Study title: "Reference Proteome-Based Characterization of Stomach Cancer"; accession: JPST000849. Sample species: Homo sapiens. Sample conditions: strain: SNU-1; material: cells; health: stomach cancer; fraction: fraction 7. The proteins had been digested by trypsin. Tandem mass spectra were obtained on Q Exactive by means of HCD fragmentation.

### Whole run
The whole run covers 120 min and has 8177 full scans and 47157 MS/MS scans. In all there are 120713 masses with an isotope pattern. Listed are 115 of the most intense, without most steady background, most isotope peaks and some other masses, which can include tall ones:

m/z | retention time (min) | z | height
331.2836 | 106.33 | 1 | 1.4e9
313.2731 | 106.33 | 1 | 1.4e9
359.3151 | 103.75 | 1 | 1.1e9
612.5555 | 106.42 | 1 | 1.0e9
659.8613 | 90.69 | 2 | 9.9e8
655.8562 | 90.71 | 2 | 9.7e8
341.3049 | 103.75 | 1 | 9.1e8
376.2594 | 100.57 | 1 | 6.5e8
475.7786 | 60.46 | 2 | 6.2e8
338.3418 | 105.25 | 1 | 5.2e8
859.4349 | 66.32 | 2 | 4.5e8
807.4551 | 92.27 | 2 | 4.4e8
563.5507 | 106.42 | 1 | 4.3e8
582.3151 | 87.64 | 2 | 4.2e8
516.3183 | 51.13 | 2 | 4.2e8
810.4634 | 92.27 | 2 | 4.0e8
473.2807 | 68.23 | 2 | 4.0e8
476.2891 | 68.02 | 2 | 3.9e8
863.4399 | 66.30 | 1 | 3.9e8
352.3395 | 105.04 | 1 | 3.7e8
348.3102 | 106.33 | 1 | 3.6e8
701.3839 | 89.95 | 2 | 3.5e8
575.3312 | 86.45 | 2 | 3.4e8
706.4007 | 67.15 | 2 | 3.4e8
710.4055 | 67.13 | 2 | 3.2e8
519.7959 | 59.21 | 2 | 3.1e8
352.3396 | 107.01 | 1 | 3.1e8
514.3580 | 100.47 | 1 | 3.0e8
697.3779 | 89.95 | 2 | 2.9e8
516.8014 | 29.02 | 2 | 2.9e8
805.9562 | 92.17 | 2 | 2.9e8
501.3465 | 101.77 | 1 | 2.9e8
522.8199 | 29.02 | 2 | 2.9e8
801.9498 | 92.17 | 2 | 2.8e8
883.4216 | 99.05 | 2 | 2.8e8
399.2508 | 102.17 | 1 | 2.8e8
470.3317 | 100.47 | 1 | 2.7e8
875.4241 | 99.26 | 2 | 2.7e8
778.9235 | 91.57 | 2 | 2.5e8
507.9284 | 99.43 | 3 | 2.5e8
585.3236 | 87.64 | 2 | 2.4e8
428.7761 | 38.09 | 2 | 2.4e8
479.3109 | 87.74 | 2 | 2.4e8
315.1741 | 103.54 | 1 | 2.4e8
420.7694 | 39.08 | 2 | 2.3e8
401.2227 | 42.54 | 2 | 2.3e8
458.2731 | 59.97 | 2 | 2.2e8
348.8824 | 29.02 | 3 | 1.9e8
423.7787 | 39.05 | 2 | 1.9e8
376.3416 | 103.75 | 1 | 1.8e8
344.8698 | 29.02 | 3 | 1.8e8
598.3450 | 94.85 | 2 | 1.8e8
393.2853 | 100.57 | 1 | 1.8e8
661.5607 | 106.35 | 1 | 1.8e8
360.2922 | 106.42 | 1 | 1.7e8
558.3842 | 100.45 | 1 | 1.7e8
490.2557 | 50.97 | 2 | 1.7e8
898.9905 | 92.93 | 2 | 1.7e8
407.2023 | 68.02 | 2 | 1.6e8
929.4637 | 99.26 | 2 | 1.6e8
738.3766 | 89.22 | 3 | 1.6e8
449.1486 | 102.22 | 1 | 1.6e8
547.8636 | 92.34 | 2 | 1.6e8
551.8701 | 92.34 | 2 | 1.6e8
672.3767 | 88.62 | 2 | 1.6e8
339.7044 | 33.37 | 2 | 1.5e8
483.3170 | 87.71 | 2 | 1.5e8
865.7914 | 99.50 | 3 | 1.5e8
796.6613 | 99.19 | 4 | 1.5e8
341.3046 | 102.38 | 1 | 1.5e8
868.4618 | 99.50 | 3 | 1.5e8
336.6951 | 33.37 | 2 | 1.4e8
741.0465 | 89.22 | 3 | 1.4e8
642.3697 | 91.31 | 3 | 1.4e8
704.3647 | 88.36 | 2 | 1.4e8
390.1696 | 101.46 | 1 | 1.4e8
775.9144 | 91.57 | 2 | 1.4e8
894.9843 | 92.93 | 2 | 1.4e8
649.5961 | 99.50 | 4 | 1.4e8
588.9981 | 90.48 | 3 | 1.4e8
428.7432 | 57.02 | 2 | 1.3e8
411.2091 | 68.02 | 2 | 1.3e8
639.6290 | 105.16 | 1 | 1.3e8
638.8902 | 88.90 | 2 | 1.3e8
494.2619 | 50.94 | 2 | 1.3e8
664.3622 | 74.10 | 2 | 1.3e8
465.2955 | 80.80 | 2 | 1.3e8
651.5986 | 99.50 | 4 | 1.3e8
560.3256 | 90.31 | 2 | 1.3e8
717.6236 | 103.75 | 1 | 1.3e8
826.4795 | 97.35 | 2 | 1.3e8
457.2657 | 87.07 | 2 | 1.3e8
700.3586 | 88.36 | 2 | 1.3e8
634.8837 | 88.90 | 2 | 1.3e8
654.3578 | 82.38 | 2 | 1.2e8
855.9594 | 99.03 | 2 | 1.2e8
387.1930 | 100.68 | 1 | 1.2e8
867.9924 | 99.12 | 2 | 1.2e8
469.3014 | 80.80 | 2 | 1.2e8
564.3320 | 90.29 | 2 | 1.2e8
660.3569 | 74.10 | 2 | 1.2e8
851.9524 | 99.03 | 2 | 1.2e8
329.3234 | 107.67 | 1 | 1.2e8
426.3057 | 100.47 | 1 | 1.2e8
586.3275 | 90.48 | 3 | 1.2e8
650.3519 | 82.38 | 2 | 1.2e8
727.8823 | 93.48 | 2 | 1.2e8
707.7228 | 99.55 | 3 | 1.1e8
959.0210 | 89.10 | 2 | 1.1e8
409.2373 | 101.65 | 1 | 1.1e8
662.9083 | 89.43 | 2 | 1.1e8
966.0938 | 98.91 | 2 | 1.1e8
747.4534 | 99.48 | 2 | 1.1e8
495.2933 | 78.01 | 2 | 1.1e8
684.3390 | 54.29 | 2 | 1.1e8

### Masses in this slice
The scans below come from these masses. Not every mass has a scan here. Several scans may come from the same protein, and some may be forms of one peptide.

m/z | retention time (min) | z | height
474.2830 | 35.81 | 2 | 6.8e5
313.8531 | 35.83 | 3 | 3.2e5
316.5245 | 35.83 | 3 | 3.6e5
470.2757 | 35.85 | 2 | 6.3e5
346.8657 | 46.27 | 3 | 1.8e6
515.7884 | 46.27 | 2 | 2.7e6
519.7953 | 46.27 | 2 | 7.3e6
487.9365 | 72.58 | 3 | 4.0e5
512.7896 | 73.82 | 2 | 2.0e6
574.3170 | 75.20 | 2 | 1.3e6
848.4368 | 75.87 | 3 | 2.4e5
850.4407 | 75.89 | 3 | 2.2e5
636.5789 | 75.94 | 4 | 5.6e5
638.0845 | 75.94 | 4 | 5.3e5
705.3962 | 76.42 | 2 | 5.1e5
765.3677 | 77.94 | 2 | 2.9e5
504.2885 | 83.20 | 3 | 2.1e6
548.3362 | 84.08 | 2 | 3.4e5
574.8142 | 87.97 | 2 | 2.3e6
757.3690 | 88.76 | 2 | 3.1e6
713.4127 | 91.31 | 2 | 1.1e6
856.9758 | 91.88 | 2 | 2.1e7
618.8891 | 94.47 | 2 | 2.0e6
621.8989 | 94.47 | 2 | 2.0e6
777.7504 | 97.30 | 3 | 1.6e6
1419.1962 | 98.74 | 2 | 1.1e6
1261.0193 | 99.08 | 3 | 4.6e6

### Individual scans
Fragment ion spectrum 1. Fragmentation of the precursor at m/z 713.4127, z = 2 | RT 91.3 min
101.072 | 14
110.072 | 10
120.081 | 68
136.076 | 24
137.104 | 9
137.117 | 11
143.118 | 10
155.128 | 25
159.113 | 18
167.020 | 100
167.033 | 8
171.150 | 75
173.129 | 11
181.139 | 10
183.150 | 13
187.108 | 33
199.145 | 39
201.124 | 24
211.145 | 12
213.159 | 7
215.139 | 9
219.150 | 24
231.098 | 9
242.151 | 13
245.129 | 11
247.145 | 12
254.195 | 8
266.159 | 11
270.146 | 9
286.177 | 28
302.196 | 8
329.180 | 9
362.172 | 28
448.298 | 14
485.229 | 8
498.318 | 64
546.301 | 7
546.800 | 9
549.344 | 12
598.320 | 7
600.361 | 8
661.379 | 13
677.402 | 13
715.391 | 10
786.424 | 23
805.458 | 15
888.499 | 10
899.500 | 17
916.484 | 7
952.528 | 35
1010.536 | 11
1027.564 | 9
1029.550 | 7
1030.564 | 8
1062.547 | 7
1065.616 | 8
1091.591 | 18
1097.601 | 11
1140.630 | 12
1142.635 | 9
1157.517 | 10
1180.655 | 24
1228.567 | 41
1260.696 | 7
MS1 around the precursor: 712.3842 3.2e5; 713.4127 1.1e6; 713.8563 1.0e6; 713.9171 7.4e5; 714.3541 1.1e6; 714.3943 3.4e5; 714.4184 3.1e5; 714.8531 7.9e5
Peaks accounted for: 155.128 is y1 +K[Label:13C(6)15N(2)], 302.196 is y2 +F, 600.361 is y5 +GQI, 715.391 is y6 +D, 786.424 is y7 +A, 899.500 is y8 +L, 1027.564 is y9 +Q, 187.108 is b2 +SV, 286.177 is b3 +V, 137.117 is y1-H2O, 1010.536 is y9-NH3, 661.379 is y12-NH3++, 159.113 is a2, 101.072 is Imm-Q, 120.081 is Imm-F
Best match: SVVLQLADGQIFK[Label:13C(6)15N(2)], probability 0.99
From: Elongator complex protein 1 (ELP1, O95163)

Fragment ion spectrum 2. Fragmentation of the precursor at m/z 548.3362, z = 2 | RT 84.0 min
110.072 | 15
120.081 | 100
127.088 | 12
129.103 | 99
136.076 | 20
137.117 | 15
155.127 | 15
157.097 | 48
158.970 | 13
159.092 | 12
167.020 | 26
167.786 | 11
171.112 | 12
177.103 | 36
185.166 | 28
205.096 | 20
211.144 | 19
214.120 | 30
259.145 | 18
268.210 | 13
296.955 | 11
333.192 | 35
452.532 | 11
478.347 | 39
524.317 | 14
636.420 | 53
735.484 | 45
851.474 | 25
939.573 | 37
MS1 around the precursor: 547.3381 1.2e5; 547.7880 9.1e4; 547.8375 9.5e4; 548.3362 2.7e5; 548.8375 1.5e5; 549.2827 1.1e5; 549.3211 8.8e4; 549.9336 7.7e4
Peaks accounted for: 155.127 is y1 +K[Label:13C(6)15N(2)], 268.210 is y2 +L, 478.347 is y4 +PL, 636.420 is y6 +AS, 735.484 is y7 +V, 939.573 is y9 +GF, 157.097 is b2 +GV, 214.120 is b3 +G, 137.117 is y1-H2O, 129.103 is a2, 171.112 is VA internal, 177.103 is GF-CO internal, 205.096 is GF internal, 211.144 is PL internal, 120.081 is Imm-F
Best match: GVGFVASPLLK[Label:13C(6)15N(2)], probability 0.99
From: Arylsulfatase B (ARSB, P15848)

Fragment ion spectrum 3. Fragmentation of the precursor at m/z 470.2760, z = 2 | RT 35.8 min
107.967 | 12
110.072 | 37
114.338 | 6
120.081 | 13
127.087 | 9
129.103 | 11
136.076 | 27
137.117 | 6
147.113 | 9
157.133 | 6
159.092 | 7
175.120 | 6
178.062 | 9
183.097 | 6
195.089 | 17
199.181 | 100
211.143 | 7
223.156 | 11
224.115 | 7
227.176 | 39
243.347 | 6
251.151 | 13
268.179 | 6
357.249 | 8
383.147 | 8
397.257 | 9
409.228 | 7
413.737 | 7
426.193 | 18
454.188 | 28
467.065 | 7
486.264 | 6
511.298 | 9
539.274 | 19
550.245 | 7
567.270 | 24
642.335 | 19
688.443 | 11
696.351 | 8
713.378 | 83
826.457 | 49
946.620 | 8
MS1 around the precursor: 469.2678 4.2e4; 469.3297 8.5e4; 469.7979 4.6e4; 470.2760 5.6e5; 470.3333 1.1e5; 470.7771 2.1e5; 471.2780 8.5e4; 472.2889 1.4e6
Peaks accounted for: 147.113 is y1 +K, 397.257 is y3 +HL, 511.298 is y4 +N, 642.335 is y5 +M, 713.378 is y6 +A, 826.457 is y7 +L, 413.737 is y7++, 227.176 is b2 +IL, 129.103 is y1-H2O, 696.351 is y6-NH3, 199.181 is a2, 223.156 is HL-CO internal, 251.151 is HL internal, 383.147 is MNH internal, 454.188 is AMNH internal, 110.072 is Imm-H
Best match: ILAMNHLK, probability 0.99
From: HEAT repeat-containing protein 1 (HEATR1, Q9H583)

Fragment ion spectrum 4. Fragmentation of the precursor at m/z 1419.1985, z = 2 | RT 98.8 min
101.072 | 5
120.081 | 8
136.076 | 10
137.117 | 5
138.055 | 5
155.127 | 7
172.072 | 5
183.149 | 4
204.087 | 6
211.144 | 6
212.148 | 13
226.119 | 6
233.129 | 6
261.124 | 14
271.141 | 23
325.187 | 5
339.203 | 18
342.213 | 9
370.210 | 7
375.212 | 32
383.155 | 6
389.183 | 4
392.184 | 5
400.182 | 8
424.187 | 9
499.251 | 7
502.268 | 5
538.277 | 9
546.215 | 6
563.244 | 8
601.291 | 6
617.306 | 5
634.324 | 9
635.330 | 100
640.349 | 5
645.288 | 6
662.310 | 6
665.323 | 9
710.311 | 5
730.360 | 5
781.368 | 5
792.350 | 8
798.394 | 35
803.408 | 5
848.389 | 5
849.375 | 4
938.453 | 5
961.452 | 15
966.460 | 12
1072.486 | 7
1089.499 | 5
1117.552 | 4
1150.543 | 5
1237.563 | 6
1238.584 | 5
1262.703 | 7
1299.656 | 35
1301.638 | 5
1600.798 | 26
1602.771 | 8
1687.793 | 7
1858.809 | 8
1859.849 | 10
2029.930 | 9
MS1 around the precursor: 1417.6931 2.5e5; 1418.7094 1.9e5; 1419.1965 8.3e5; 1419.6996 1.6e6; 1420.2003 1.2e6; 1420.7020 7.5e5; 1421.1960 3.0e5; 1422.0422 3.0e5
Peaks accounted for: 155.127 is y1 +K[Label:13C(6)15N(2)], 212.148 is y2 +G, 375.212 is y3 +Y, 538.277 is y4 +Y, 635.330 is y5 +P, 798.394 is y6 +Y, 961.452 is y7 +Y, 1089.499 is y8 +Q, 1299.656 is y10 +PL, 1600.798 is y13 +PGF, 1687.793 is y14 +S, 271.141 is b3 +VGN, 370.210 is b4 +V, 499.251 is b5 +E, 662.310 is b6 +Y, 1150.543 is b11, 1237.563 is b12 +S, 137.117 is y1-H2O, 781.368 is y6-NH3, 1072.486 is y8-NH3, 645.288 is b6-NH3, 792.350 is b7-NH3, 848.389 is b8-H2O, 849.375 is b8-NH3, 342.213 is a4, 634.324 is a6, 172.072 is GN internal, 183.149 is PL-CO internal, 211.144 is PL internal, 233.129 is YP-CO internal, 261.124 is YP internal, 339.203 is PLQ internal, 389.183 is SPGF internal, 392.184 is VEY internal, 400.182 is GNVE internal, 424.187 is YYP internal, 502.268 is PLQY internal, 640.349 is PGFPLQ internal, 101.072 is Imm-Q, 120.081 is Imm-F, 136.076 is Imm-Y
Best match: VGNVEYFGLGNSPGFPLQYYPYYGK[Label:13C(6)15N(2)], probability 0.90
From: Sodium/potassium-transporting ATPase subunit beta-1 (ATP1B1, P05026)

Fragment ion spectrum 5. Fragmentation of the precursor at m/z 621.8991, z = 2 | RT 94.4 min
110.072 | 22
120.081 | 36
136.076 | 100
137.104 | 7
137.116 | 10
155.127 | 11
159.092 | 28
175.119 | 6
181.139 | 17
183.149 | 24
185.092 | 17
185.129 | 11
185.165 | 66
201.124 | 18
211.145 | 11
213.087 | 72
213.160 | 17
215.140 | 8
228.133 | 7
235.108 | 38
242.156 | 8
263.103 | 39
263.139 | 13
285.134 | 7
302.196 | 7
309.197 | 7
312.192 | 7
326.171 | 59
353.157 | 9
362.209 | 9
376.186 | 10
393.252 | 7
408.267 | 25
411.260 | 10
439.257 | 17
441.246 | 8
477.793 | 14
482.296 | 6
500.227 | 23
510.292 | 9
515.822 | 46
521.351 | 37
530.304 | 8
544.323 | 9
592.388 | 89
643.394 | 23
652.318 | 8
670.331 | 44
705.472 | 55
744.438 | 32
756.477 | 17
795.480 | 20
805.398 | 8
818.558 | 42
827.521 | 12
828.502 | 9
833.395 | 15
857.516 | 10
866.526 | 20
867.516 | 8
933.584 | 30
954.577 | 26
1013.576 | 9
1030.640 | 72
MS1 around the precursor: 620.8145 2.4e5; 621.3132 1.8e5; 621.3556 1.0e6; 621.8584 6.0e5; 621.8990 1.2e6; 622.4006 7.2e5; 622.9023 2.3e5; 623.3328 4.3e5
Peaks accounted for: 181.139 is y1 +R[Label:13C(6)], 309.197 is y2 +Q, 408.267 is y3 +V, 521.351 is y4 +I, 592.388 is y5 +A, 705.472 is y6 +L, 818.558 is y7 +L, 933.584 is y8 +D, 1030.640 is y9 +P, 515.822 is y9++, 213.160 is b2 +LV, 185.165 is a2, 326.171 is PDL internal, 439.257 is PDLL internal, 510.292 is PDLLA internal
Best match: LVPDLLAIVQR[Label:13C(6)], probability 0.99
From: HEAT repeat-containing protein 1 (HEATR1, Q9H583)

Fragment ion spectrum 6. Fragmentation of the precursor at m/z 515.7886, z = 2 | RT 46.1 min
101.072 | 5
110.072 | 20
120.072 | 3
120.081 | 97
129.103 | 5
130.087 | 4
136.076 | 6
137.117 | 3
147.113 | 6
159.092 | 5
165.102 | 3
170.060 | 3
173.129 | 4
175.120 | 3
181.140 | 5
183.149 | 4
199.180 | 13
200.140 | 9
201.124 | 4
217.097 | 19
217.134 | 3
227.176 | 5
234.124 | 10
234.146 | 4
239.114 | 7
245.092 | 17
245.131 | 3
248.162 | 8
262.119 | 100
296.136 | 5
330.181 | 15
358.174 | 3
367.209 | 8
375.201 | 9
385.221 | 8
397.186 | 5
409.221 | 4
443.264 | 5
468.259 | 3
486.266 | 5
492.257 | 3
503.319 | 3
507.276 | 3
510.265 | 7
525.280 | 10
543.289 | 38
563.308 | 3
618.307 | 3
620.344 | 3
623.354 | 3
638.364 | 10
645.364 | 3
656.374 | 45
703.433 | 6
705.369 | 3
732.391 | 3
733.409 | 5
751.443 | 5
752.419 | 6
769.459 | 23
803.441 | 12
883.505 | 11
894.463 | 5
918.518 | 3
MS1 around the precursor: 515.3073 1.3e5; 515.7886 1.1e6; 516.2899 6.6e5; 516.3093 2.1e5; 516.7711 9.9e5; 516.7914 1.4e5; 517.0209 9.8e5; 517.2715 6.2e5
Peaks accounted for: 147.113 is y1 +K, 248.162 is y2 +T, 385.221 is y3 +H, 486.266 is y4 +T, 543.289 is y5 +G, 656.374 is y6 +L, 769.459 is y7 +I, 883.505 is y8 +N, 262.119 is b2 +FN, 375.201 is b3 +I, 129.103 is y1-H2O, 130.087 is y1-NH3, 367.209 is y3-H2O, 468.259 is y4-H2O, 525.280 is y5-H2O, 638.364 is y6-H2O, 751.443 is y7-H2O, 245.092 is b2-NH3, 358.174 is b3-NH3, 234.124 is a2, 507.276 is precursor-NH3++, 199.180 is IL-CO internal, 227.176 is IL internal, 239.114 is TH internal, 296.136 is GTH internal, 397.186 is GTHT internal, 409.221 is LGTH internal, 110.072 is Imm-H, 120.081 is Imm-F
Best match: FNILGTHTK, probability 0.99
From: Signal transducer and activator of transcription 1-alpha/beta (STAT1, P42224)

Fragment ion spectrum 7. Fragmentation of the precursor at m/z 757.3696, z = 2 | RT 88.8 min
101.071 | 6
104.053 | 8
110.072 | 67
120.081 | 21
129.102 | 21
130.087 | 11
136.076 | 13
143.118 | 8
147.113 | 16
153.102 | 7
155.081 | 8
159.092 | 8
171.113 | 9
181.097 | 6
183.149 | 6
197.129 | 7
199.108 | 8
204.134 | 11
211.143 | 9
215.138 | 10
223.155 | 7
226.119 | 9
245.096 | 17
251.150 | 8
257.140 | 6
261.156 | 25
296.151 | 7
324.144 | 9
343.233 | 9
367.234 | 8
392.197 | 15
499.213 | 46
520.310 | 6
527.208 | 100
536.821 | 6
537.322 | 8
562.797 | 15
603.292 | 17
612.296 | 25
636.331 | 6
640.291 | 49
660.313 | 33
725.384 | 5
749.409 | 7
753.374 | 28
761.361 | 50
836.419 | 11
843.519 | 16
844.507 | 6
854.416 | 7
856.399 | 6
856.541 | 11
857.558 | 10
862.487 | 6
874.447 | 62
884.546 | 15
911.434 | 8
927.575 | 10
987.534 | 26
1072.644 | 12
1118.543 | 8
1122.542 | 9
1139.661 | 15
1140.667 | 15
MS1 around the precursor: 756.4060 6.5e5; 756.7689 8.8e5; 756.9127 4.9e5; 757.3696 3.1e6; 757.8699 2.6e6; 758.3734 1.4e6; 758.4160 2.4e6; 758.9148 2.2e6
Peaks accounted for: 147.113 is y1 +K, 204.134 is y2 +G, 261.156 is y3 +G, 392.197 is y4 +M, 603.292 is y6 +PN, 660.313 is y7 +G, 761.361 is y8 +T, 874.447 is y9 +I, 987.534 is y10 +I, 562.797 is y11++ +H, 636.331 is y12++ +F, 527.208 is b4, 640.291 is b5 +I, 753.374 is b6 +I, 854.416 is b7 +T, 1122.542 is b10 +GPN, 129.102 is y1-H2O, 130.087 is y1-NH3, 836.419 is b7-H2O, 499.213 is a4, 612.296 is a5, 725.384 is a6, 155.081 is GP internal, 197.129 is IT-H2O internal, 215.138 is IT internal, 223.155 is HI-CO internal, 251.150 is HI internal, 101.071 is Imm-Q, 104.053 is Imm-M, 110.072 is Imm-H, 120.081 is Imm-F
Best match: [Gln->pyro-Glu]-QMFHIITGPNMGGK, probability 0.99
From: DNA mismatch repair protein Msh2 (MSH2, P43246)

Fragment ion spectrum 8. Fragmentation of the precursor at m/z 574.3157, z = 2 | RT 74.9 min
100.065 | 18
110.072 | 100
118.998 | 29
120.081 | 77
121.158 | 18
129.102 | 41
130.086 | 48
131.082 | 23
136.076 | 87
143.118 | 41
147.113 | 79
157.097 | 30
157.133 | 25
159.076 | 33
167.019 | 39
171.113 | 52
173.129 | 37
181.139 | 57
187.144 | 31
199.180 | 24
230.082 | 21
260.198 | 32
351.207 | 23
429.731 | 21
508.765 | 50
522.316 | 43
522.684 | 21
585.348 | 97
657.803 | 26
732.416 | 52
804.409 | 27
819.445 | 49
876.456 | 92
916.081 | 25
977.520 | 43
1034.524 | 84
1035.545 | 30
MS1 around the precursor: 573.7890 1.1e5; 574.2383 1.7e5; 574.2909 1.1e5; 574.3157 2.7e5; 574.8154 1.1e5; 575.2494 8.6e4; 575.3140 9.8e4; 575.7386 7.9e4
Peaks accounted for: 181.139 is y1 +R[Label:13C(6)], 585.348 is y5, 732.416 is y6 +F, 819.445 is y7 +S, 876.456 is y8 +G, 977.520 is y9 +T, 1034.524 is y10 +G, 171.113 is b2 +IG, 429.731 is y8-H2O++, 508.765 is y10-H2O++, 143.118 is a2, 131.082 is GT-CO internal, 159.076 is GT internal, 120.081 is Imm-F
Best match: IGTGSFGTVFR[Label:13C(6)], probability 0.99
From: Serine/threonine-protein kinase A-Raf (ARAF, P10398)

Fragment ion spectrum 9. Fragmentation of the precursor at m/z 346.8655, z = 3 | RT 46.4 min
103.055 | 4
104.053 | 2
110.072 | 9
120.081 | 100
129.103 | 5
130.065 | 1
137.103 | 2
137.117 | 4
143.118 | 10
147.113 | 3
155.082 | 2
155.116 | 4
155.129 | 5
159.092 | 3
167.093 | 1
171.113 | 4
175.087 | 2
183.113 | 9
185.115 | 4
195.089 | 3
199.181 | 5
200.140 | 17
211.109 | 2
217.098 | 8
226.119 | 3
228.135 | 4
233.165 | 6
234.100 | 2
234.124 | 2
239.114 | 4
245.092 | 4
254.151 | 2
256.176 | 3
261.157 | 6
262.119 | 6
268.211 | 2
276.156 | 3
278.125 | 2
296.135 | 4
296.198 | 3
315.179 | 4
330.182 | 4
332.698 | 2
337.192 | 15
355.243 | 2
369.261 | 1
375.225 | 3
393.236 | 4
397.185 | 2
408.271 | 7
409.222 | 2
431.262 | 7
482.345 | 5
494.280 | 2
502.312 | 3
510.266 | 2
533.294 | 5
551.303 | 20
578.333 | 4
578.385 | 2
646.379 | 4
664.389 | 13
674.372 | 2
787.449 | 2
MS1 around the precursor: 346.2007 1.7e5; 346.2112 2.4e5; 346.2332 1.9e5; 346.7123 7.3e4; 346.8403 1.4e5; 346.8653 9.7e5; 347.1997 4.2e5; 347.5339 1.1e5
Against scan 6, the neutral mass is about 8.01 Da heavier. The peaks in common include scan 6's b2. Shifted by that mass: that scan's y1 to 155.129, y2 to 256.176, y3 to 393.236, y4 to 494.280, y5 to 551.303.
Peaks accounted for: 155.129 is y1 +K[Label:13C(6)15N(2)], 256.176 is y2 +T, 393.236 is y3 +H, 494.280 is y4 +T, 551.303 is y5 +G, 276.156 is y5++, 664.389 is y6 +L, 332.698 is y6++, 262.119 is b2 +FN, 137.117 is y1-H2O, 375.225 is y3-H2O, 533.294 is y5-H2O, 646.379 is y6-H2O, 245.092 is b2-NH3, 234.124 is a2, 143.118 is LG-CO internal, 171.113 is LG internal, 200.140 is NI-CO internal, 228.135 is NI internal, 239.114 is TH internal, 278.125 is GTH-H2O internal, 296.135 is GTH internal, 397.185 is GTHT internal, 409.222 is LGTH internal, 110.072 is Imm-H, 120.081 is Imm-F
Best match: FNILGTHTK[Label:13C(6)15N(2)], probability 0.99
From: Signal transducer and activator of transcription 1-alpha/beta (STAT1, P42224)

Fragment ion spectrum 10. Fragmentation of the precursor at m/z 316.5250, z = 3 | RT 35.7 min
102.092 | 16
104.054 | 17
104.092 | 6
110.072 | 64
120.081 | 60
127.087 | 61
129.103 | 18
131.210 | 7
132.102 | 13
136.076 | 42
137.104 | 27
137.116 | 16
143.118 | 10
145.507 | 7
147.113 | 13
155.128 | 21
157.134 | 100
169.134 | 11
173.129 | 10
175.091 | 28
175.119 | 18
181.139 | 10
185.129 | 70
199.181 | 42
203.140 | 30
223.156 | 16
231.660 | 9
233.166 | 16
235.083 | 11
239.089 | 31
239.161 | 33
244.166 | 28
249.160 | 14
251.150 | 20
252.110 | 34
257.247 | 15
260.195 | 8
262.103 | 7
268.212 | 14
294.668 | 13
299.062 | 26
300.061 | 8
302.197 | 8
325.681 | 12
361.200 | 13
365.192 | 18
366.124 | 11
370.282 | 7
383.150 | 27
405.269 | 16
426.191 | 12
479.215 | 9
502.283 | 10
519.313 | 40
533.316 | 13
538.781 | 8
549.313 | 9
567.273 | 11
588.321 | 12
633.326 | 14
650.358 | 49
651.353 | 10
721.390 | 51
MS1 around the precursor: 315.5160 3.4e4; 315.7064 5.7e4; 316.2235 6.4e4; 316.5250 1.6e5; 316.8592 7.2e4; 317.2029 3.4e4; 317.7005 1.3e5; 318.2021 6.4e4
Against scan 3, this peptide measures about 8.02 Da heavier. Shifted by that mass: that scan's y1 to 155.128, y3 to 405.269, y4 to 519.313, y5 to 650.358, y6 to 721.390.
Peaks accounted for: 155.128 is y1 +K[Label:13C(6)15N(2)], 268.212 is y2 +L, 405.269 is y3 +H, 203.140 is y3++, 519.313 is y4 +N, 650.358 is y5 +M, 325.681 is y5++, 721.390 is y6 +A, 361.200 is y6++, 137.116 is y1-H2O, 502.283 is y4-NH3, 633.326 is y5-NH3, 199.181 is a2, 365.192 is NHL internal, 383.150 is MNH internal, 104.054 is Imm-M, 110.072 is Imm-H
Best match: ILAMNHLK[Label:13C(6)15N(2)], probability 0.99
From: HEAT repeat-containing protein 1 (HEATR1, Q9H583)

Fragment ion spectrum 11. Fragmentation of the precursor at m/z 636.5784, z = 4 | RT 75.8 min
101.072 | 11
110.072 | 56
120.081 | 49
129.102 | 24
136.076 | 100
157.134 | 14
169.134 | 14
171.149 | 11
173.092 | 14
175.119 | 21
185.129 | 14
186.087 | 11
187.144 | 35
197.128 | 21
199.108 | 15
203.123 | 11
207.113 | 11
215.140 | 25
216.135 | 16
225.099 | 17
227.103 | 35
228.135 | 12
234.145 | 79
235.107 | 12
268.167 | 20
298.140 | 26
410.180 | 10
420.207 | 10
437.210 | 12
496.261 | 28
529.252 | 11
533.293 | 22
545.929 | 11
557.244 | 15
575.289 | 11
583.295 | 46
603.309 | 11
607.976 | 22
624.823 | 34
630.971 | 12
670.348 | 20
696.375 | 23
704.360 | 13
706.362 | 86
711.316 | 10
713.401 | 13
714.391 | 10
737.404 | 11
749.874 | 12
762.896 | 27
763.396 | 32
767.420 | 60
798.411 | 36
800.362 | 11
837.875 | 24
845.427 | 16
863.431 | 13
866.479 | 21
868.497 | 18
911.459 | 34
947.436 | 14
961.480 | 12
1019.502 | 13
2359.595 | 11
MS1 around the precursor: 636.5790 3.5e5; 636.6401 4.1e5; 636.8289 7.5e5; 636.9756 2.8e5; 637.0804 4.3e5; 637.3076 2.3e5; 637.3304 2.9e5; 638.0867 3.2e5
Peaks accounted for: 175.119 is y1 +R, 496.261 is y4 +PSH, 583.295 is y5 +S, 696.375 is y6 +I, 767.420 is y7 +A, 866.479 is y8 +V, 624.823 is y12++, 706.362 is y13++ +Y, 762.896 is y14++ +I, 798.411 is y15++ +A, 911.459 is y17++ +PE, 607.976 is y17+++, 215.140 is b2 +LT, 1019.502 is b10, 197.128 is b2-H2O, 268.167 is b3-H2O, 603.309 is b6-H2O, 704.360 is b7-H2O, 187.144 is a2, 157.134 is AI-CO internal, 173.092 is TA internal, 185.129 is AI internal, 199.108 is TP internal, 207.113 is AY-CO internal, 225.099 is SH internal, 227.103 is PE internal, 235.107 is AY internal, 298.140 is PEA internal, 110.072 is Imm-H, 136.076 is Imm-Y, 763.396 is y14++ isotope
Best match: LTAYTATPEAIYGTSHVAISPSHR, probability 0.99
From: Leucine--tRNA ligase, mitochondrial (LARS2, Q15031)

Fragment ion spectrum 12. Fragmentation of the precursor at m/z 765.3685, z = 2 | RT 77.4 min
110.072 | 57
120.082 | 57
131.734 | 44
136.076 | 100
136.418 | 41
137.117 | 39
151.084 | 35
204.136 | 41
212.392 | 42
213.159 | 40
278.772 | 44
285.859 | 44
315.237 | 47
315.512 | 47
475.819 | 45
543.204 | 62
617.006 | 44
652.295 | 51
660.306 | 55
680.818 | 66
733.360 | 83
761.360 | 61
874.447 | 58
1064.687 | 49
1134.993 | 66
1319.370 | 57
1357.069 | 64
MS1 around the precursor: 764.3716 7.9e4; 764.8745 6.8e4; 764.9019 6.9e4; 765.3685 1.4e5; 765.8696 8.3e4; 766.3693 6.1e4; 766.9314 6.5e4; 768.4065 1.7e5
Against scan 7, this peptide measures about 16.00 Da heavier. The peaks in common include scan 7's y2, y7, y8 and y9. Moved by the same mass: that scan's b4 to 543.204.
Peaks accounted for: 204.136 is y2 +GK, 660.306 is y7, 761.360 is y8 +T, 874.447 is y9 +I, 543.204 is b4, 110.072 is Imm-H, 120.082 is Imm-F
Best match: [Gln->pyro-Glu]-QM[Oxidation]FHIITGPNMGGK, probability 0.90
From: DNA mismatch repair protein Msh2 (MSH2, P43246)

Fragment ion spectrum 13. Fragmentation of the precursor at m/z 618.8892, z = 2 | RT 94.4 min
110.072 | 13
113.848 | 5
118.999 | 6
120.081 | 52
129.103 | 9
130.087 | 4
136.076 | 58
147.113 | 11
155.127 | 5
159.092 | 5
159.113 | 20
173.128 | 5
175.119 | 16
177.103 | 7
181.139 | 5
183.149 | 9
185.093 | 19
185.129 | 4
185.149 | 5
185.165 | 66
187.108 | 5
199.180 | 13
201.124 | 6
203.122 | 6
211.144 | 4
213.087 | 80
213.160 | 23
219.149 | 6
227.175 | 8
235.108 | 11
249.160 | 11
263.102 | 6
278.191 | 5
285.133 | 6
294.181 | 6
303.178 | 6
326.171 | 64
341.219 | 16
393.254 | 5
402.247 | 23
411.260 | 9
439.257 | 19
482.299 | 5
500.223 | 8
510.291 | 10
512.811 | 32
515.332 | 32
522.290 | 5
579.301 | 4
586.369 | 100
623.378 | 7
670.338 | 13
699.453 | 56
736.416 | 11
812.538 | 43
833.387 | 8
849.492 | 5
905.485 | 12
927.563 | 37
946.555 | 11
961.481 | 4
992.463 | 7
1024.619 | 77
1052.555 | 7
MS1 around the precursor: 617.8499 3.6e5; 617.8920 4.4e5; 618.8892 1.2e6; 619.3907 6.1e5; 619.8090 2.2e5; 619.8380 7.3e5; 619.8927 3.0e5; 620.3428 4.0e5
Relative to scan 5, the neutral mass is about 6.02 Da lighter. Recurring here: scan 5's b2. Moved by the same mass: scan 5's y1 to 175.119, y2 to 303.178, y3 to 402.247, y4 to 515.332, y5 to 586.369.
Peaks accounted for: 175.119 is y1 +R, 303.178 is y2 +Q, 402.247 is y3 +V, 515.332 is y4 +I, 586.369 is y5 +A, 699.453 is y6 +L, 812.538 is y7 +L, 927.563 is y8 +D, 1024.619 is y9 +P, 512.811 is y9++, 213.160 is b2 +LV, 185.165 is a2, 185.093 is PD-CO internal, 185.129 is LA internal, 199.180 is LL-CO internal, 213.087 is PD internal, 227.175 is LL internal, 326.171 is PDL internal, 341.219 is IVQ internal, 439.257 is PDLL internal, 510.291 is PDLLA internal, 623.378 is PDLLAI internal
Best match: LVPDLLAIVQR, probability 0.99
From: HEAT repeat-containing protein 1 (HEATR1, Q9H583)

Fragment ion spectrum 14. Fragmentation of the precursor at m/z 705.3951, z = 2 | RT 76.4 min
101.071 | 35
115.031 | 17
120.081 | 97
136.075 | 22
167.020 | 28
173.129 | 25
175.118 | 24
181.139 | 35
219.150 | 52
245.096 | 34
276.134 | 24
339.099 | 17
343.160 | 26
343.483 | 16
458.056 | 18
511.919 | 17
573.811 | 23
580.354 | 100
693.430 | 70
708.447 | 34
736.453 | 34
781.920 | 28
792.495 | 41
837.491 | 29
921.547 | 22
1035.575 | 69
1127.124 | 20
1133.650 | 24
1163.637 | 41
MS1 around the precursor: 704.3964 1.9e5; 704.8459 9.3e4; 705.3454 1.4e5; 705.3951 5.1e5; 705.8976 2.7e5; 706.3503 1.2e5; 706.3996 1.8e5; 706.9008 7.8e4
Peaks accounted for: 181.139 is y1 +R[Label:13C(6)], 580.354 is y5, 693.430 is y6 +L, 792.495 is y7 +V, 921.547 is y8 +E, 1035.575 is y9 +N, 1163.637 is y10 +Q, 573.811 is y10-NH3++, 219.150 is a2, 276.134 is FQ internal, 343.160 is NEV internal, 101.071 is Imm-Q, 120.081 is Imm-F
Best match: VFQNEVLGTLQR[Label:13C(6)], probability 0.99
From: Translation initiation factor eIF2B subunit epsilon (EIF2B5, Q13144)

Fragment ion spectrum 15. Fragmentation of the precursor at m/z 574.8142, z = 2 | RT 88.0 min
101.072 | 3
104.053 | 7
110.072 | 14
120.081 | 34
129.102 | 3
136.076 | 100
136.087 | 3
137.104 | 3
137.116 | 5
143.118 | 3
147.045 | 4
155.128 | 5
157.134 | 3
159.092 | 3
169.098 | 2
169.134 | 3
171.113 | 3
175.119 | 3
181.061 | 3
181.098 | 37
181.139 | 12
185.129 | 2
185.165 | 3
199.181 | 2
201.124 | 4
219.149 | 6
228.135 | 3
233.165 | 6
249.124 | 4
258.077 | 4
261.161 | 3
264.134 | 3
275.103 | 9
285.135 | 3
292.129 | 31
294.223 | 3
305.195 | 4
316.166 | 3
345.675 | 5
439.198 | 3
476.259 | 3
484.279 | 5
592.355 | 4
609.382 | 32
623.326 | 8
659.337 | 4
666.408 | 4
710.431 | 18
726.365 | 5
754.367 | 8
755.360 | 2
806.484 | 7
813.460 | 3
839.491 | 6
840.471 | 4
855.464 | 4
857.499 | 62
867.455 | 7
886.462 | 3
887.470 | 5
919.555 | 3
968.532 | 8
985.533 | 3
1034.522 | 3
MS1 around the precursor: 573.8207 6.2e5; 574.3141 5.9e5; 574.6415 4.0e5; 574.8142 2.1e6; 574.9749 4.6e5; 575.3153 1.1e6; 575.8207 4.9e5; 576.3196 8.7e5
Peaks accounted for: 181.139 is y1 +R[Label:13C(6)], 294.223 is y2 +L, 609.382 is y5 +PAF, 305.195 is y5++, 710.431 is y6 +T, 857.499 is y7 +F, 292.129 is b2 +YQ, 439.198 is b3 +F, 592.355 is y5-NH3, 839.491 is y7-H2O, 840.471 is y7-NH3, 968.532 is y8-NH3, 484.279 is y8-H2O++, 275.103 is b2-NH3, 264.134 is a2, 169.098 is PA internal, 233.165 is FL-CO internal, 249.124 is FT internal, 261.161 is FL internal, 316.166 is PAF internal, 101.072 is Imm-Q, 120.081 is Imm-F, 136.076 is Imm-Y
Best match: YQFTPAFLR[Label:13C(6)], probability 0.99
From: Protein unc-119 homolog B (UNC119B, A6NIH7) (or a close relative)

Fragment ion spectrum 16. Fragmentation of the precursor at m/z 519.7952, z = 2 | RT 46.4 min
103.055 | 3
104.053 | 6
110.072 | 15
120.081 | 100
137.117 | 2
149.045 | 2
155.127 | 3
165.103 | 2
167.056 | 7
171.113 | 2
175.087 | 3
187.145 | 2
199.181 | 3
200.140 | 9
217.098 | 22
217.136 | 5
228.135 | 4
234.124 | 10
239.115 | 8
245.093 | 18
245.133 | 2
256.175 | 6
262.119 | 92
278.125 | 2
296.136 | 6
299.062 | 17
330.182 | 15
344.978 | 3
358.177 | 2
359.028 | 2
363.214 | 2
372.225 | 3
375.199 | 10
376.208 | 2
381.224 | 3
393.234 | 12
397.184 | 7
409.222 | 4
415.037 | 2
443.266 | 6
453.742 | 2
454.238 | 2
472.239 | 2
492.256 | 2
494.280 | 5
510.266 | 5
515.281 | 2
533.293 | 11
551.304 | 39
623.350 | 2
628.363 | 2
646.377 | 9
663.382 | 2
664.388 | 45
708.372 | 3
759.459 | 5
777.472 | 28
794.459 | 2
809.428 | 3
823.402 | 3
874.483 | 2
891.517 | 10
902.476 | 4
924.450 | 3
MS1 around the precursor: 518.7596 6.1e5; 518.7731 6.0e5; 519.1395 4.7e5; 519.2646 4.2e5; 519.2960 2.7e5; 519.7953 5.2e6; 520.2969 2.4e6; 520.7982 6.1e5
Same neutral mass as scan 9, in a different charge state and at about the same time. The peaks in common include that scan's b2, y1, y2, y3, y4, y5 and y6.
Peaks accounted for: 155.127 is y1 +K[Label:13C(6)15N(2)], 256.175 is y2 +T, 393.234 is y3 +H, 494.280 is y4 +T, 551.304 is y5 +G, 664.388 is y6 +L, 777.472 is y7 +I, 891.517 is y8 +N, 262.119 is b2 +FN, 375.199 is b3 +I, 137.117 is y1-H2O, 376.208 is y3-NH3, 533.293 is y5-H2O, 646.377 is y6-H2O, 759.459 is y7-H2O, 874.483 is y8-NH3, 245.093 is b2-NH3, 358.177 is b3-NH3, 234.124 is a2, 171.113 is LG internal, 200.140 is NI-CO internal, 228.135 is NI internal, 239.115 is TH internal, 278.125 is GTH-H2O internal, 296.136 is GTH internal, 397.184 is GTHT internal, 409.222 is LGTH internal, 110.072 is Imm-H, 120.081 is Imm-F
Best match: FNILGTHTK[Label:13C(6)15N(2)], probability 0.99
From: Signal transducer and activator of transcription 1-alpha/beta (STAT1, P42224)

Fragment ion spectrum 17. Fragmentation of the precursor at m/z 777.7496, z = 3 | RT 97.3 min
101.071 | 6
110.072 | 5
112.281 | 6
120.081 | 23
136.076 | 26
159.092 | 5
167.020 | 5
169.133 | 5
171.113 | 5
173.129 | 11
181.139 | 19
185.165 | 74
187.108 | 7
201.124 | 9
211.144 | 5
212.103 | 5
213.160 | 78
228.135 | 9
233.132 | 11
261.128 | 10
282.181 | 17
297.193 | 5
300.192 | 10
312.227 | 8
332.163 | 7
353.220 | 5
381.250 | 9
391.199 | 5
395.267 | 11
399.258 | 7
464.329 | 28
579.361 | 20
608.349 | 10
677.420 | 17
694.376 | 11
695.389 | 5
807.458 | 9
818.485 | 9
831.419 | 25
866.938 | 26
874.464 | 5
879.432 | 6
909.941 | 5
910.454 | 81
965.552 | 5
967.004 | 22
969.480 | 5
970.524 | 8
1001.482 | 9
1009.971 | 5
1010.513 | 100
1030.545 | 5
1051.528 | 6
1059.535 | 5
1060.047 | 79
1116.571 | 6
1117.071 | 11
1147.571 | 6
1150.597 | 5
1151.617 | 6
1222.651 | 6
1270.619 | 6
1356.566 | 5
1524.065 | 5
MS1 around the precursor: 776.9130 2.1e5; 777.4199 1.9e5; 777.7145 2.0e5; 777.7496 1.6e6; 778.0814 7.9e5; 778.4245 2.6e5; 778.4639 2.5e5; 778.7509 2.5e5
Peaks accounted for: 181.139 is y1 +R[Label:13C(6)], 464.329 is y4 +ALV, 579.361 is y5 +D, 694.376 is y6 +D, 807.458 is y7 +L, 970.524 is y8 +Y, 1270.619 is y11 +EGN, 831.419 is y15++, 866.938 is y16++ +A, 910.454 is y17++ +S, 967.004 is y18++ +L, 1010.513 is y19++ +S, 1060.047 is y20++ +V, 1116.571 is y21++ +L, 213.160 is b2 +VL, 312.227 is b3 +V, 399.258 is b4 +S, 1051.528 is y20-NH3++, 381.250 is b4-H2O, 185.165 is a2, 173.129 is SL-CO internal, 187.108 is VS internal, 201.124 is SL internal, 282.181 is LVS-H2O internal, 300.192 is LVS internal, 391.199 is NYL internal, 136.076 is Imm-Y, 1117.071 is y21++ isotope
Best match: VLVSLSAGGR[Label:13C(6)]DEGNYLDDALVR[Label:13C(6)], probability 0.99
From: Annexin A4 (ANXA4, P09525)

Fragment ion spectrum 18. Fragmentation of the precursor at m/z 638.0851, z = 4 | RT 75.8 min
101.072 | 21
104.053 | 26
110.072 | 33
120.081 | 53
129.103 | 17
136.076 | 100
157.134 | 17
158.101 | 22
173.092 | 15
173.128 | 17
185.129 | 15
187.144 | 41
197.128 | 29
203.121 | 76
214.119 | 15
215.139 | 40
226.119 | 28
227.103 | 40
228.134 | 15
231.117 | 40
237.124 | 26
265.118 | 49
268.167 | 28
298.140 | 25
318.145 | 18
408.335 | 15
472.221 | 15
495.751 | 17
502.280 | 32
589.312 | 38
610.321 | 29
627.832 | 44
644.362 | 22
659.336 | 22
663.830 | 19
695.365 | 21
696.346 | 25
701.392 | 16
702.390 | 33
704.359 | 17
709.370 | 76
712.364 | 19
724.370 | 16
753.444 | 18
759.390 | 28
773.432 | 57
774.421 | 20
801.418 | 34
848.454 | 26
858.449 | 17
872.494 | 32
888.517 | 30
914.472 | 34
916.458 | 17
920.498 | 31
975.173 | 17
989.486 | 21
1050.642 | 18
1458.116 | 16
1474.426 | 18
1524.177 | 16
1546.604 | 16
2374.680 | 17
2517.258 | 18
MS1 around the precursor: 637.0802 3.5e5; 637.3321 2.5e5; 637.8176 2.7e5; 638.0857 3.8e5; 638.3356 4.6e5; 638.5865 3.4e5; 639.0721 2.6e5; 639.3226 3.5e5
Against scan 11, this peptide measures about 6.03 Da heavier. Shared peaks include that scan's b2. Moved by the same mass: scan 11's y4 to 502.280, y5 to 589.312, y6 to 702.390, y7 to 773.432, y8 to 872.494.
Peaks accounted for: 203.121 is y3++ +SHR[Label:13C(6)], 502.280 is y4 +P, 589.312 is y5 +S, 702.390 is y6 +I, 773.432 is y7 +A, 872.494 is y8 +V, 627.832 is y12++, 709.370 is y13++ +Y, 801.418 is y15++ +AI, 914.472 is y17++ +PE, 215.139 is b2 +LT, 197.128 is b2-H2O, 268.167 is b3-H2O, 704.359 is b7-H2O, 187.144 is a2, 157.134 is AI-CO internal, 173.092 is TA internal, 185.129 is AI internal, 227.103 is PE internal, 237.124 is YT-CO internal, 265.118 is YT internal, 298.140 is PEA internal, 110.072 is Imm-H, 136.076 is Imm-Y
Best match: LTAYTATPEAIYGTSHVAISPSHR[Label:13C(6)], probability 0.90
From: Leucine--tRNA ligase, mitochondrial (LARS2, Q15031)

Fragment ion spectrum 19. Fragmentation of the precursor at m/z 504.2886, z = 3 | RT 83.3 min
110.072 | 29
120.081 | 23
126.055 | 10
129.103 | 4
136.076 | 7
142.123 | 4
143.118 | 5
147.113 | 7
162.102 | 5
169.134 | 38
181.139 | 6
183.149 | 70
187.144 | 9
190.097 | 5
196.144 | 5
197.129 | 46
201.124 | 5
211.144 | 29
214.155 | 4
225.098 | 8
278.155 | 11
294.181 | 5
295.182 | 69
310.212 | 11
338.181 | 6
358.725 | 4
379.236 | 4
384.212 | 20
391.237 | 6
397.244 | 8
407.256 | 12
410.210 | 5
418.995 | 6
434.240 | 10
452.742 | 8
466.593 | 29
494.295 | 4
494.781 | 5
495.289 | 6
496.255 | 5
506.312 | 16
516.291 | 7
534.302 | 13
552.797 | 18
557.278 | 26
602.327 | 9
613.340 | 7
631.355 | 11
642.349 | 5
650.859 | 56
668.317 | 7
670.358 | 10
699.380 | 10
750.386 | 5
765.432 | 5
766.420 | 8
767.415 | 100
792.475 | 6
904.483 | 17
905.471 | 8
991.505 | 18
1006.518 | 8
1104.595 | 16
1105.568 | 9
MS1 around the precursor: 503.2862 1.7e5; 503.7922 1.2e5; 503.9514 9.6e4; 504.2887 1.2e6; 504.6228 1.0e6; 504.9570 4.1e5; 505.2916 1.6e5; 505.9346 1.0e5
Peaks accounted for: 181.139 is y1 +R[Label:13C(6)], 295.182 is y2 +N, 410.210 is y3 +D, 557.278 is y4 +F, 670.358 is y5 +I, 767.415 is y6 +P, 384.212 is y6++, 904.483 is y7 +H, 452.742 is y7++, 991.505 is y8 +S, 496.255 is y8++, 1104.595 is y9 +L, 552.797 is y9++, 602.327 is y10++ +V, 650.859 is y11++ +P, 434.240 is y11+++, 699.380 is y12++ +P, 466.593 is y12+++, 211.144 is b2 +LP, 278.155 is y2-NH3, 750.386 is y6-NH3, 642.349 is y11-NH3++, 183.149 is a2, 169.134 is PV-CO internal, 197.129 is PV internal, 201.124 is LS internal, 225.098 is SH internal, 294.181 is PPV internal, 310.212 is PVL internal, 338.181 is LSH internal, 397.244 is PVLS internal, 494.295 is PPVLS internal, 534.302 is PVLSH internal, 631.355 is PPVLSH internal, 110.072 is Imm-H, 120.081 is Imm-F
Best match: LPPVLSHPIFDNR[Label:13C(6)], probability 0.99
From: Transcription factor p65 (RELA, Q04206)

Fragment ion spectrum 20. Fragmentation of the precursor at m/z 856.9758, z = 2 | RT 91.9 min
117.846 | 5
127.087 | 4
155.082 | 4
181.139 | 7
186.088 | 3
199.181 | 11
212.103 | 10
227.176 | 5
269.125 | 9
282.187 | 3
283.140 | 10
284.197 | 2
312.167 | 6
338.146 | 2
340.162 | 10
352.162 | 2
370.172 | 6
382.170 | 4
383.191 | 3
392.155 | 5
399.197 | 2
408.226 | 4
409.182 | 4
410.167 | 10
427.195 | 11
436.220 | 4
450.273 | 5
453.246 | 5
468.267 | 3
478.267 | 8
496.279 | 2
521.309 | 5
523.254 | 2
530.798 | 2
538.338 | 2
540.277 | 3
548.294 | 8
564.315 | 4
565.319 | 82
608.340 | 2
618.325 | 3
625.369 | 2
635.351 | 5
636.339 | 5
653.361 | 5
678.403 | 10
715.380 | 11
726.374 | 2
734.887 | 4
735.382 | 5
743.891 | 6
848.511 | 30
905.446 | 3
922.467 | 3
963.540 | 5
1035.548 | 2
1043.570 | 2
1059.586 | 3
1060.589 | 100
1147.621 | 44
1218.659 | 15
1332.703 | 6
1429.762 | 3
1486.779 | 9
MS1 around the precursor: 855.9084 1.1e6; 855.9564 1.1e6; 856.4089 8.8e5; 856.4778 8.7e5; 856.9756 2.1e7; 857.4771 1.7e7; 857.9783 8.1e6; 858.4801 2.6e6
Peaks accounted for: 181.139 is y1 +R[Label:13C(6)], 282.187 is y2 +T, 468.267 is y3 +W, 565.319 is y4 +P, 678.403 is y5 +I, 848.511 is y7 +GL, 963.540 is y8 +D, 1060.589 is y9 +P, 530.798 is y9++, 1147.621 is y10 +S, 1218.659 is y11 +A, 1332.703 is y12 +N, 1429.762 is y13 +P, 715.380 is y13++, 1486.779 is y14 +G, 743.891 is y14++, 227.176 is b2 +LL, 284.197 is b3 +G, 653.361 is b7, 922.467 is b10 +PDG, 1035.548 is b11 +L, 548.294 is y4-NH3, 1043.570 is y9-NH3, 734.887 is y14-H2O++, 735.382 is y14-NH3++, 478.267 is b5-NH3, 635.351 is b7-H2O, 636.339 is b7-NH3, 905.446 is b10-NH3, 199.181 is a2, 625.369 is a7, 127.087 is GP-CO internal, 155.082 is GP internal, 186.088 is NA internal, 212.103 is PN internal, 269.125 is GPN internal, 283.140 is PNA internal, 340.162 is GPNA internal, 370.172 is PNAS internal, 383.191 is PDGL internal, 496.279 is PDGLI internal
Best match: LLGPNASPDGLIPWTR[Label:13C(6)], probability 0.99
From: Signal transducer and activator of transcription 1-alpha/beta (STAT1, P42224)

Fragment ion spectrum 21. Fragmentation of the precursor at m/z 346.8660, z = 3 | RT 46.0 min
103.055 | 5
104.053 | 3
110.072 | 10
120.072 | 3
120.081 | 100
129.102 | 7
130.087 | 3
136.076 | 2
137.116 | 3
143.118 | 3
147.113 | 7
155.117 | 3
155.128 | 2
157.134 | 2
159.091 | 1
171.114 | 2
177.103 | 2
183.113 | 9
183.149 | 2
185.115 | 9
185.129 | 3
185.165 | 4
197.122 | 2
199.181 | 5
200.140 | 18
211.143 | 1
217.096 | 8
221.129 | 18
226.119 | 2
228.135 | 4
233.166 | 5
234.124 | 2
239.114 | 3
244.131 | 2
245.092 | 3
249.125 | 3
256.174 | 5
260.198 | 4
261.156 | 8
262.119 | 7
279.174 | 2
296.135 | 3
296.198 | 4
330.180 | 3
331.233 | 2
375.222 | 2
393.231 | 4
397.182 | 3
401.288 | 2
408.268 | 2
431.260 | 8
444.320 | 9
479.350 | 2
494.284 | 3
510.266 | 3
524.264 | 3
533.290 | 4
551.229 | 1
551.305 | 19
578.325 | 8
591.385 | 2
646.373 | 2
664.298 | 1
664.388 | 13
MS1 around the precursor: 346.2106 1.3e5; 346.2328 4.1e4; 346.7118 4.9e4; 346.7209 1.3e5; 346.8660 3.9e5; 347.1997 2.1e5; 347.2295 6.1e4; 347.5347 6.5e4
The same neutral mass as scan 16, at another charge and at about the same time. Shared peaks include that scan's b2, y1, y2, y3, y4, y5 and y6.
Peaks accounted for: 155.128 is y1 +K[Label:13C(6)15N(2)], 256.174 is y2 +T, 393.231 is y3 +H, 197.122 is y3++, 494.284 is y4 +T, 551.305 is y5 +G, 664.388 is y6 +L, 262.119 is b2 +FN, 137.116 is y1-H2O, 375.222 is y3-H2O, 533.290 is y5-H2O, 646.373 is y6-H2O, 245.092 is b2-NH3, 234.124 is a2, 143.118 is LG-CO internal, 171.114 is LG internal, 200.140 is NI-CO internal, 228.135 is NI internal, 239.114 is TH internal, 296.135 is GTH internal, 397.182 is GTHT internal, 110.072 is Imm-H, 120.081 is Imm-F
Best match: FNILGTHTK[Label:13C(6)15N(2)], probability 0.99
From: Signal transducer and activator of transcription 1-alpha/beta (STAT1, P42224)

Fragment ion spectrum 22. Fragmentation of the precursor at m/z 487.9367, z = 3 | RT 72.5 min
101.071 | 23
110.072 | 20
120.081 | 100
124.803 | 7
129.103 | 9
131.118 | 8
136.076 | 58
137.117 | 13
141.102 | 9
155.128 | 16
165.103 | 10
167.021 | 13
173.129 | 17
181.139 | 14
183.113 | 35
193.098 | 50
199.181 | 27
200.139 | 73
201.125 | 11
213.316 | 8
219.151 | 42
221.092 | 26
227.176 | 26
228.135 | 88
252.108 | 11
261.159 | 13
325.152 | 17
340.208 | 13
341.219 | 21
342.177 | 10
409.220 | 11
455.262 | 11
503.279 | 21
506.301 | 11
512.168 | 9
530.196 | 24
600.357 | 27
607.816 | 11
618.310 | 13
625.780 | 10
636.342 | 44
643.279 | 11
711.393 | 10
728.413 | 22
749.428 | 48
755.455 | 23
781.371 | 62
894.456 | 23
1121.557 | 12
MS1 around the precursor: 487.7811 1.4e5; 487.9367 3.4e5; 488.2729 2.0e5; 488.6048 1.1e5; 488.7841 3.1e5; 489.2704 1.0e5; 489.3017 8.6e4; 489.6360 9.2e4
Peaks accounted for: 155.128 is y1 +K[Label:13C(6)15N(2)], 503.279 is y4 +HNP, 618.310 is y5 +D, 781.371 is y6 +Y, 894.456 is y7 +I, 228.135 is b2 +IN, 341.219 is b3 +L, 455.262 is b4 +N, 137.117 is y1-H2O, 200.139 is a2, 342.177 is NLN internal, 530.196 is YDHN internal, 110.072 is Imm-H, 136.076 is Imm-Y
Best match: INLNLIYDHNPK[Label:13C(6)15N(2)], probability 0.99
From: Elongator complex protein 1 (ELP1, O95163)

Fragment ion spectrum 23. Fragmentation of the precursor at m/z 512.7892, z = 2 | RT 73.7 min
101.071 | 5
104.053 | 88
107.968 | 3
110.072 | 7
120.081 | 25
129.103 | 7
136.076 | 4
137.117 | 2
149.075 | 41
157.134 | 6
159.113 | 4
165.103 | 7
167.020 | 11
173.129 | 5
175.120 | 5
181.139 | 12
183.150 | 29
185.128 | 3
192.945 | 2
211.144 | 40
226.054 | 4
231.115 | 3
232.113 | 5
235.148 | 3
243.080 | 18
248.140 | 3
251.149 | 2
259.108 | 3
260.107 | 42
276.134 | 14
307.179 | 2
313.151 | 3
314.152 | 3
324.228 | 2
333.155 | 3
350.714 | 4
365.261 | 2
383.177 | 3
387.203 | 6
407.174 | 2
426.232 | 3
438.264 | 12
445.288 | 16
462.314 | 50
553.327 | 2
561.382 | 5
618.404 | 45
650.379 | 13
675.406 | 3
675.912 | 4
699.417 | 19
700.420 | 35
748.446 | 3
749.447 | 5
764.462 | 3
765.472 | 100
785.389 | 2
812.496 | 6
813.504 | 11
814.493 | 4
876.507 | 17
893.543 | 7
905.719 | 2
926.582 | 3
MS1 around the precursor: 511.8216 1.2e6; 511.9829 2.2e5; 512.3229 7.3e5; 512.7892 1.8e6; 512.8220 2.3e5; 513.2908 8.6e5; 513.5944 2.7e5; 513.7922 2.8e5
Peaks accounted for: 181.139 is y1 +R[Label:13C(6)], 365.261 is y3 +LA, 462.314 is y4 +P, 561.382 is y5 +V, 618.404 is y6 +G, 765.472 is y7 +F, 260.107 is b2 +MQ, 407.174 is b3 +F, 235.148 is y2-NH3, 445.288 is y4-NH3, 748.446 is y7-NH3, 876.507 is y8-NH3, 243.080 is b2-NH3, 232.113 is a2, 157.134 is LA-CO internal, 183.150 is PL-CO internal, 185.128 is LA internal, 211.144 is PL internal, 248.140 is QF-CO internal, 276.134 is QF internal, 333.155 is QFG internal, 101.071 is Imm-Q, 104.053 is Imm-M, 120.081 is Imm-F
Best match: MQFGVPLAR[Label:13C(6)], probability 0.99
From: Glutaryl-CoA dehydrogenase, mitochondrial (GCDH, Q92947)

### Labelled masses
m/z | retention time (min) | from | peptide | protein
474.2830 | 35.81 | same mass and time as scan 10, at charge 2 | ILAMNHLK[Label:13C(6)15N(2)] | HEATR1
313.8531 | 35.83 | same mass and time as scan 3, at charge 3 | ILAMNHLK | HEATR1
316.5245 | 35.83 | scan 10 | ILAMNHLK[Label:13C(6)15N(2)] | HEATR1
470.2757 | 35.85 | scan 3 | ILAMNHLK | HEATR1
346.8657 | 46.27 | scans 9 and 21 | FNILGTHTK[Label:13C(6)15N(2)] | STAT1
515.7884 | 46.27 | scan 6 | FNILGTHTK | STAT1
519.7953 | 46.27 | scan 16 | FNILGTHTK[Label:13C(6)15N(2)] | STAT1
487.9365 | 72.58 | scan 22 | INLNLIYDHNPK[Label:13C(6)15N(2)] | ELP1
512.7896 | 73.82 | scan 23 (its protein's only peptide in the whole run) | MQFGVPLAR[Label:13C(6)] | GCDH (rests on one peptide)
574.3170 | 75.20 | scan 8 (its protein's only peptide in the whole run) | IGTGSFGTVFR[Label:13C(6)] | ARAF (rests on one peptide)
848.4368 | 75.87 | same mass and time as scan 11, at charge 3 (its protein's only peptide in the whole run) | LTAYTATPEAIYGTSHVAISPSHR | LARS2 (rests on one peptide)
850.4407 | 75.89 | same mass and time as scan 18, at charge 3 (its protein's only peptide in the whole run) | LTAYTATPEAIYGTSHVAISPSHR[Label:13C(6)] | LARS2 (rests on one peptide)
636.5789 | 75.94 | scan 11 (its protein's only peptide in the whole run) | LTAYTATPEAIYGTSHVAISPSHR | LARS2 (rests on one peptide)
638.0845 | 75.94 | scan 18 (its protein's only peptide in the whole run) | LTAYTATPEAIYGTSHVAISPSHR[Label:13C(6)] | LARS2 (rests on one peptide)
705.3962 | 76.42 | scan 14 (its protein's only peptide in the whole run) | VFQNEVLGTLQR[Label:13C(6)] | EIF2B5 (rests on one peptide)
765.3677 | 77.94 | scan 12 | [Gln->pyro-Glu]-QM[Oxidation]FHIITGPNMGGK | MSH2
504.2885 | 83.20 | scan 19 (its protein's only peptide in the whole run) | LPPVLSHPIFDNR[Label:13C(6)] | RELA (rests on one peptide)
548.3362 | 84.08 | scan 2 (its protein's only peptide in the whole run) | GVGFVASPLLK[Label:13C(6)15N(2)] | ARSB (rests on one peptide)
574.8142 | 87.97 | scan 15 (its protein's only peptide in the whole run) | YQFTPAFLR[Label:13C(6)] | UNC119B (or a close relative) (rests on one peptide)
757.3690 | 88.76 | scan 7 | [Gln->pyro-Glu]-QMFHIITGPNMGGK | MSH2
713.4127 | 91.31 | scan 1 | SVVLQLADGQIFK[Label:13C(6)15N(2)] | ELP1
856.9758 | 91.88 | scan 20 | LLGPNASPDGLIPWTR[Label:13C(6)] | STAT1
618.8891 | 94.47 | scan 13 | LVPDLLAIVQR | HEATR1
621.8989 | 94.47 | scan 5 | LVPDLLAIVQR[Label:13C(6)] | HEATR1
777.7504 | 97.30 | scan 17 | VLVSLSAGGR[Label:13C(6)]DEGNYLDDALVR[Label:13C(6)] | ANXA4
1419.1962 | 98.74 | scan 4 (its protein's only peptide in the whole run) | VGNVEYFGLGNSPGFPLQYYPYYGK[Label:13C(6)15N(2)] | ATP1B1 (rests on one peptide)
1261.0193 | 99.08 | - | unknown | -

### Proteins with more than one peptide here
- Scans 1 and 22: 2 peptides of Elongator complex protein 1 (ELP1, O95163). These scans cover residues 568-580 and 750-761 of its 1332 residues.
- Scans 3, 5, 10 and 13: 2 peptides of HEAT repeat-containing protein 1 (HEATR1, Q9H583). These scans cover residues 496-503 and 1644-1654 of its 2144 residues.
- Scans 6, 9, 16, 20 and 21: 2 peptides of Signal transducer and activator of transcription 1-alpha/beta (STAT1, P42224). These scans cover residues 380-388 and 526-541 of its 750 residues.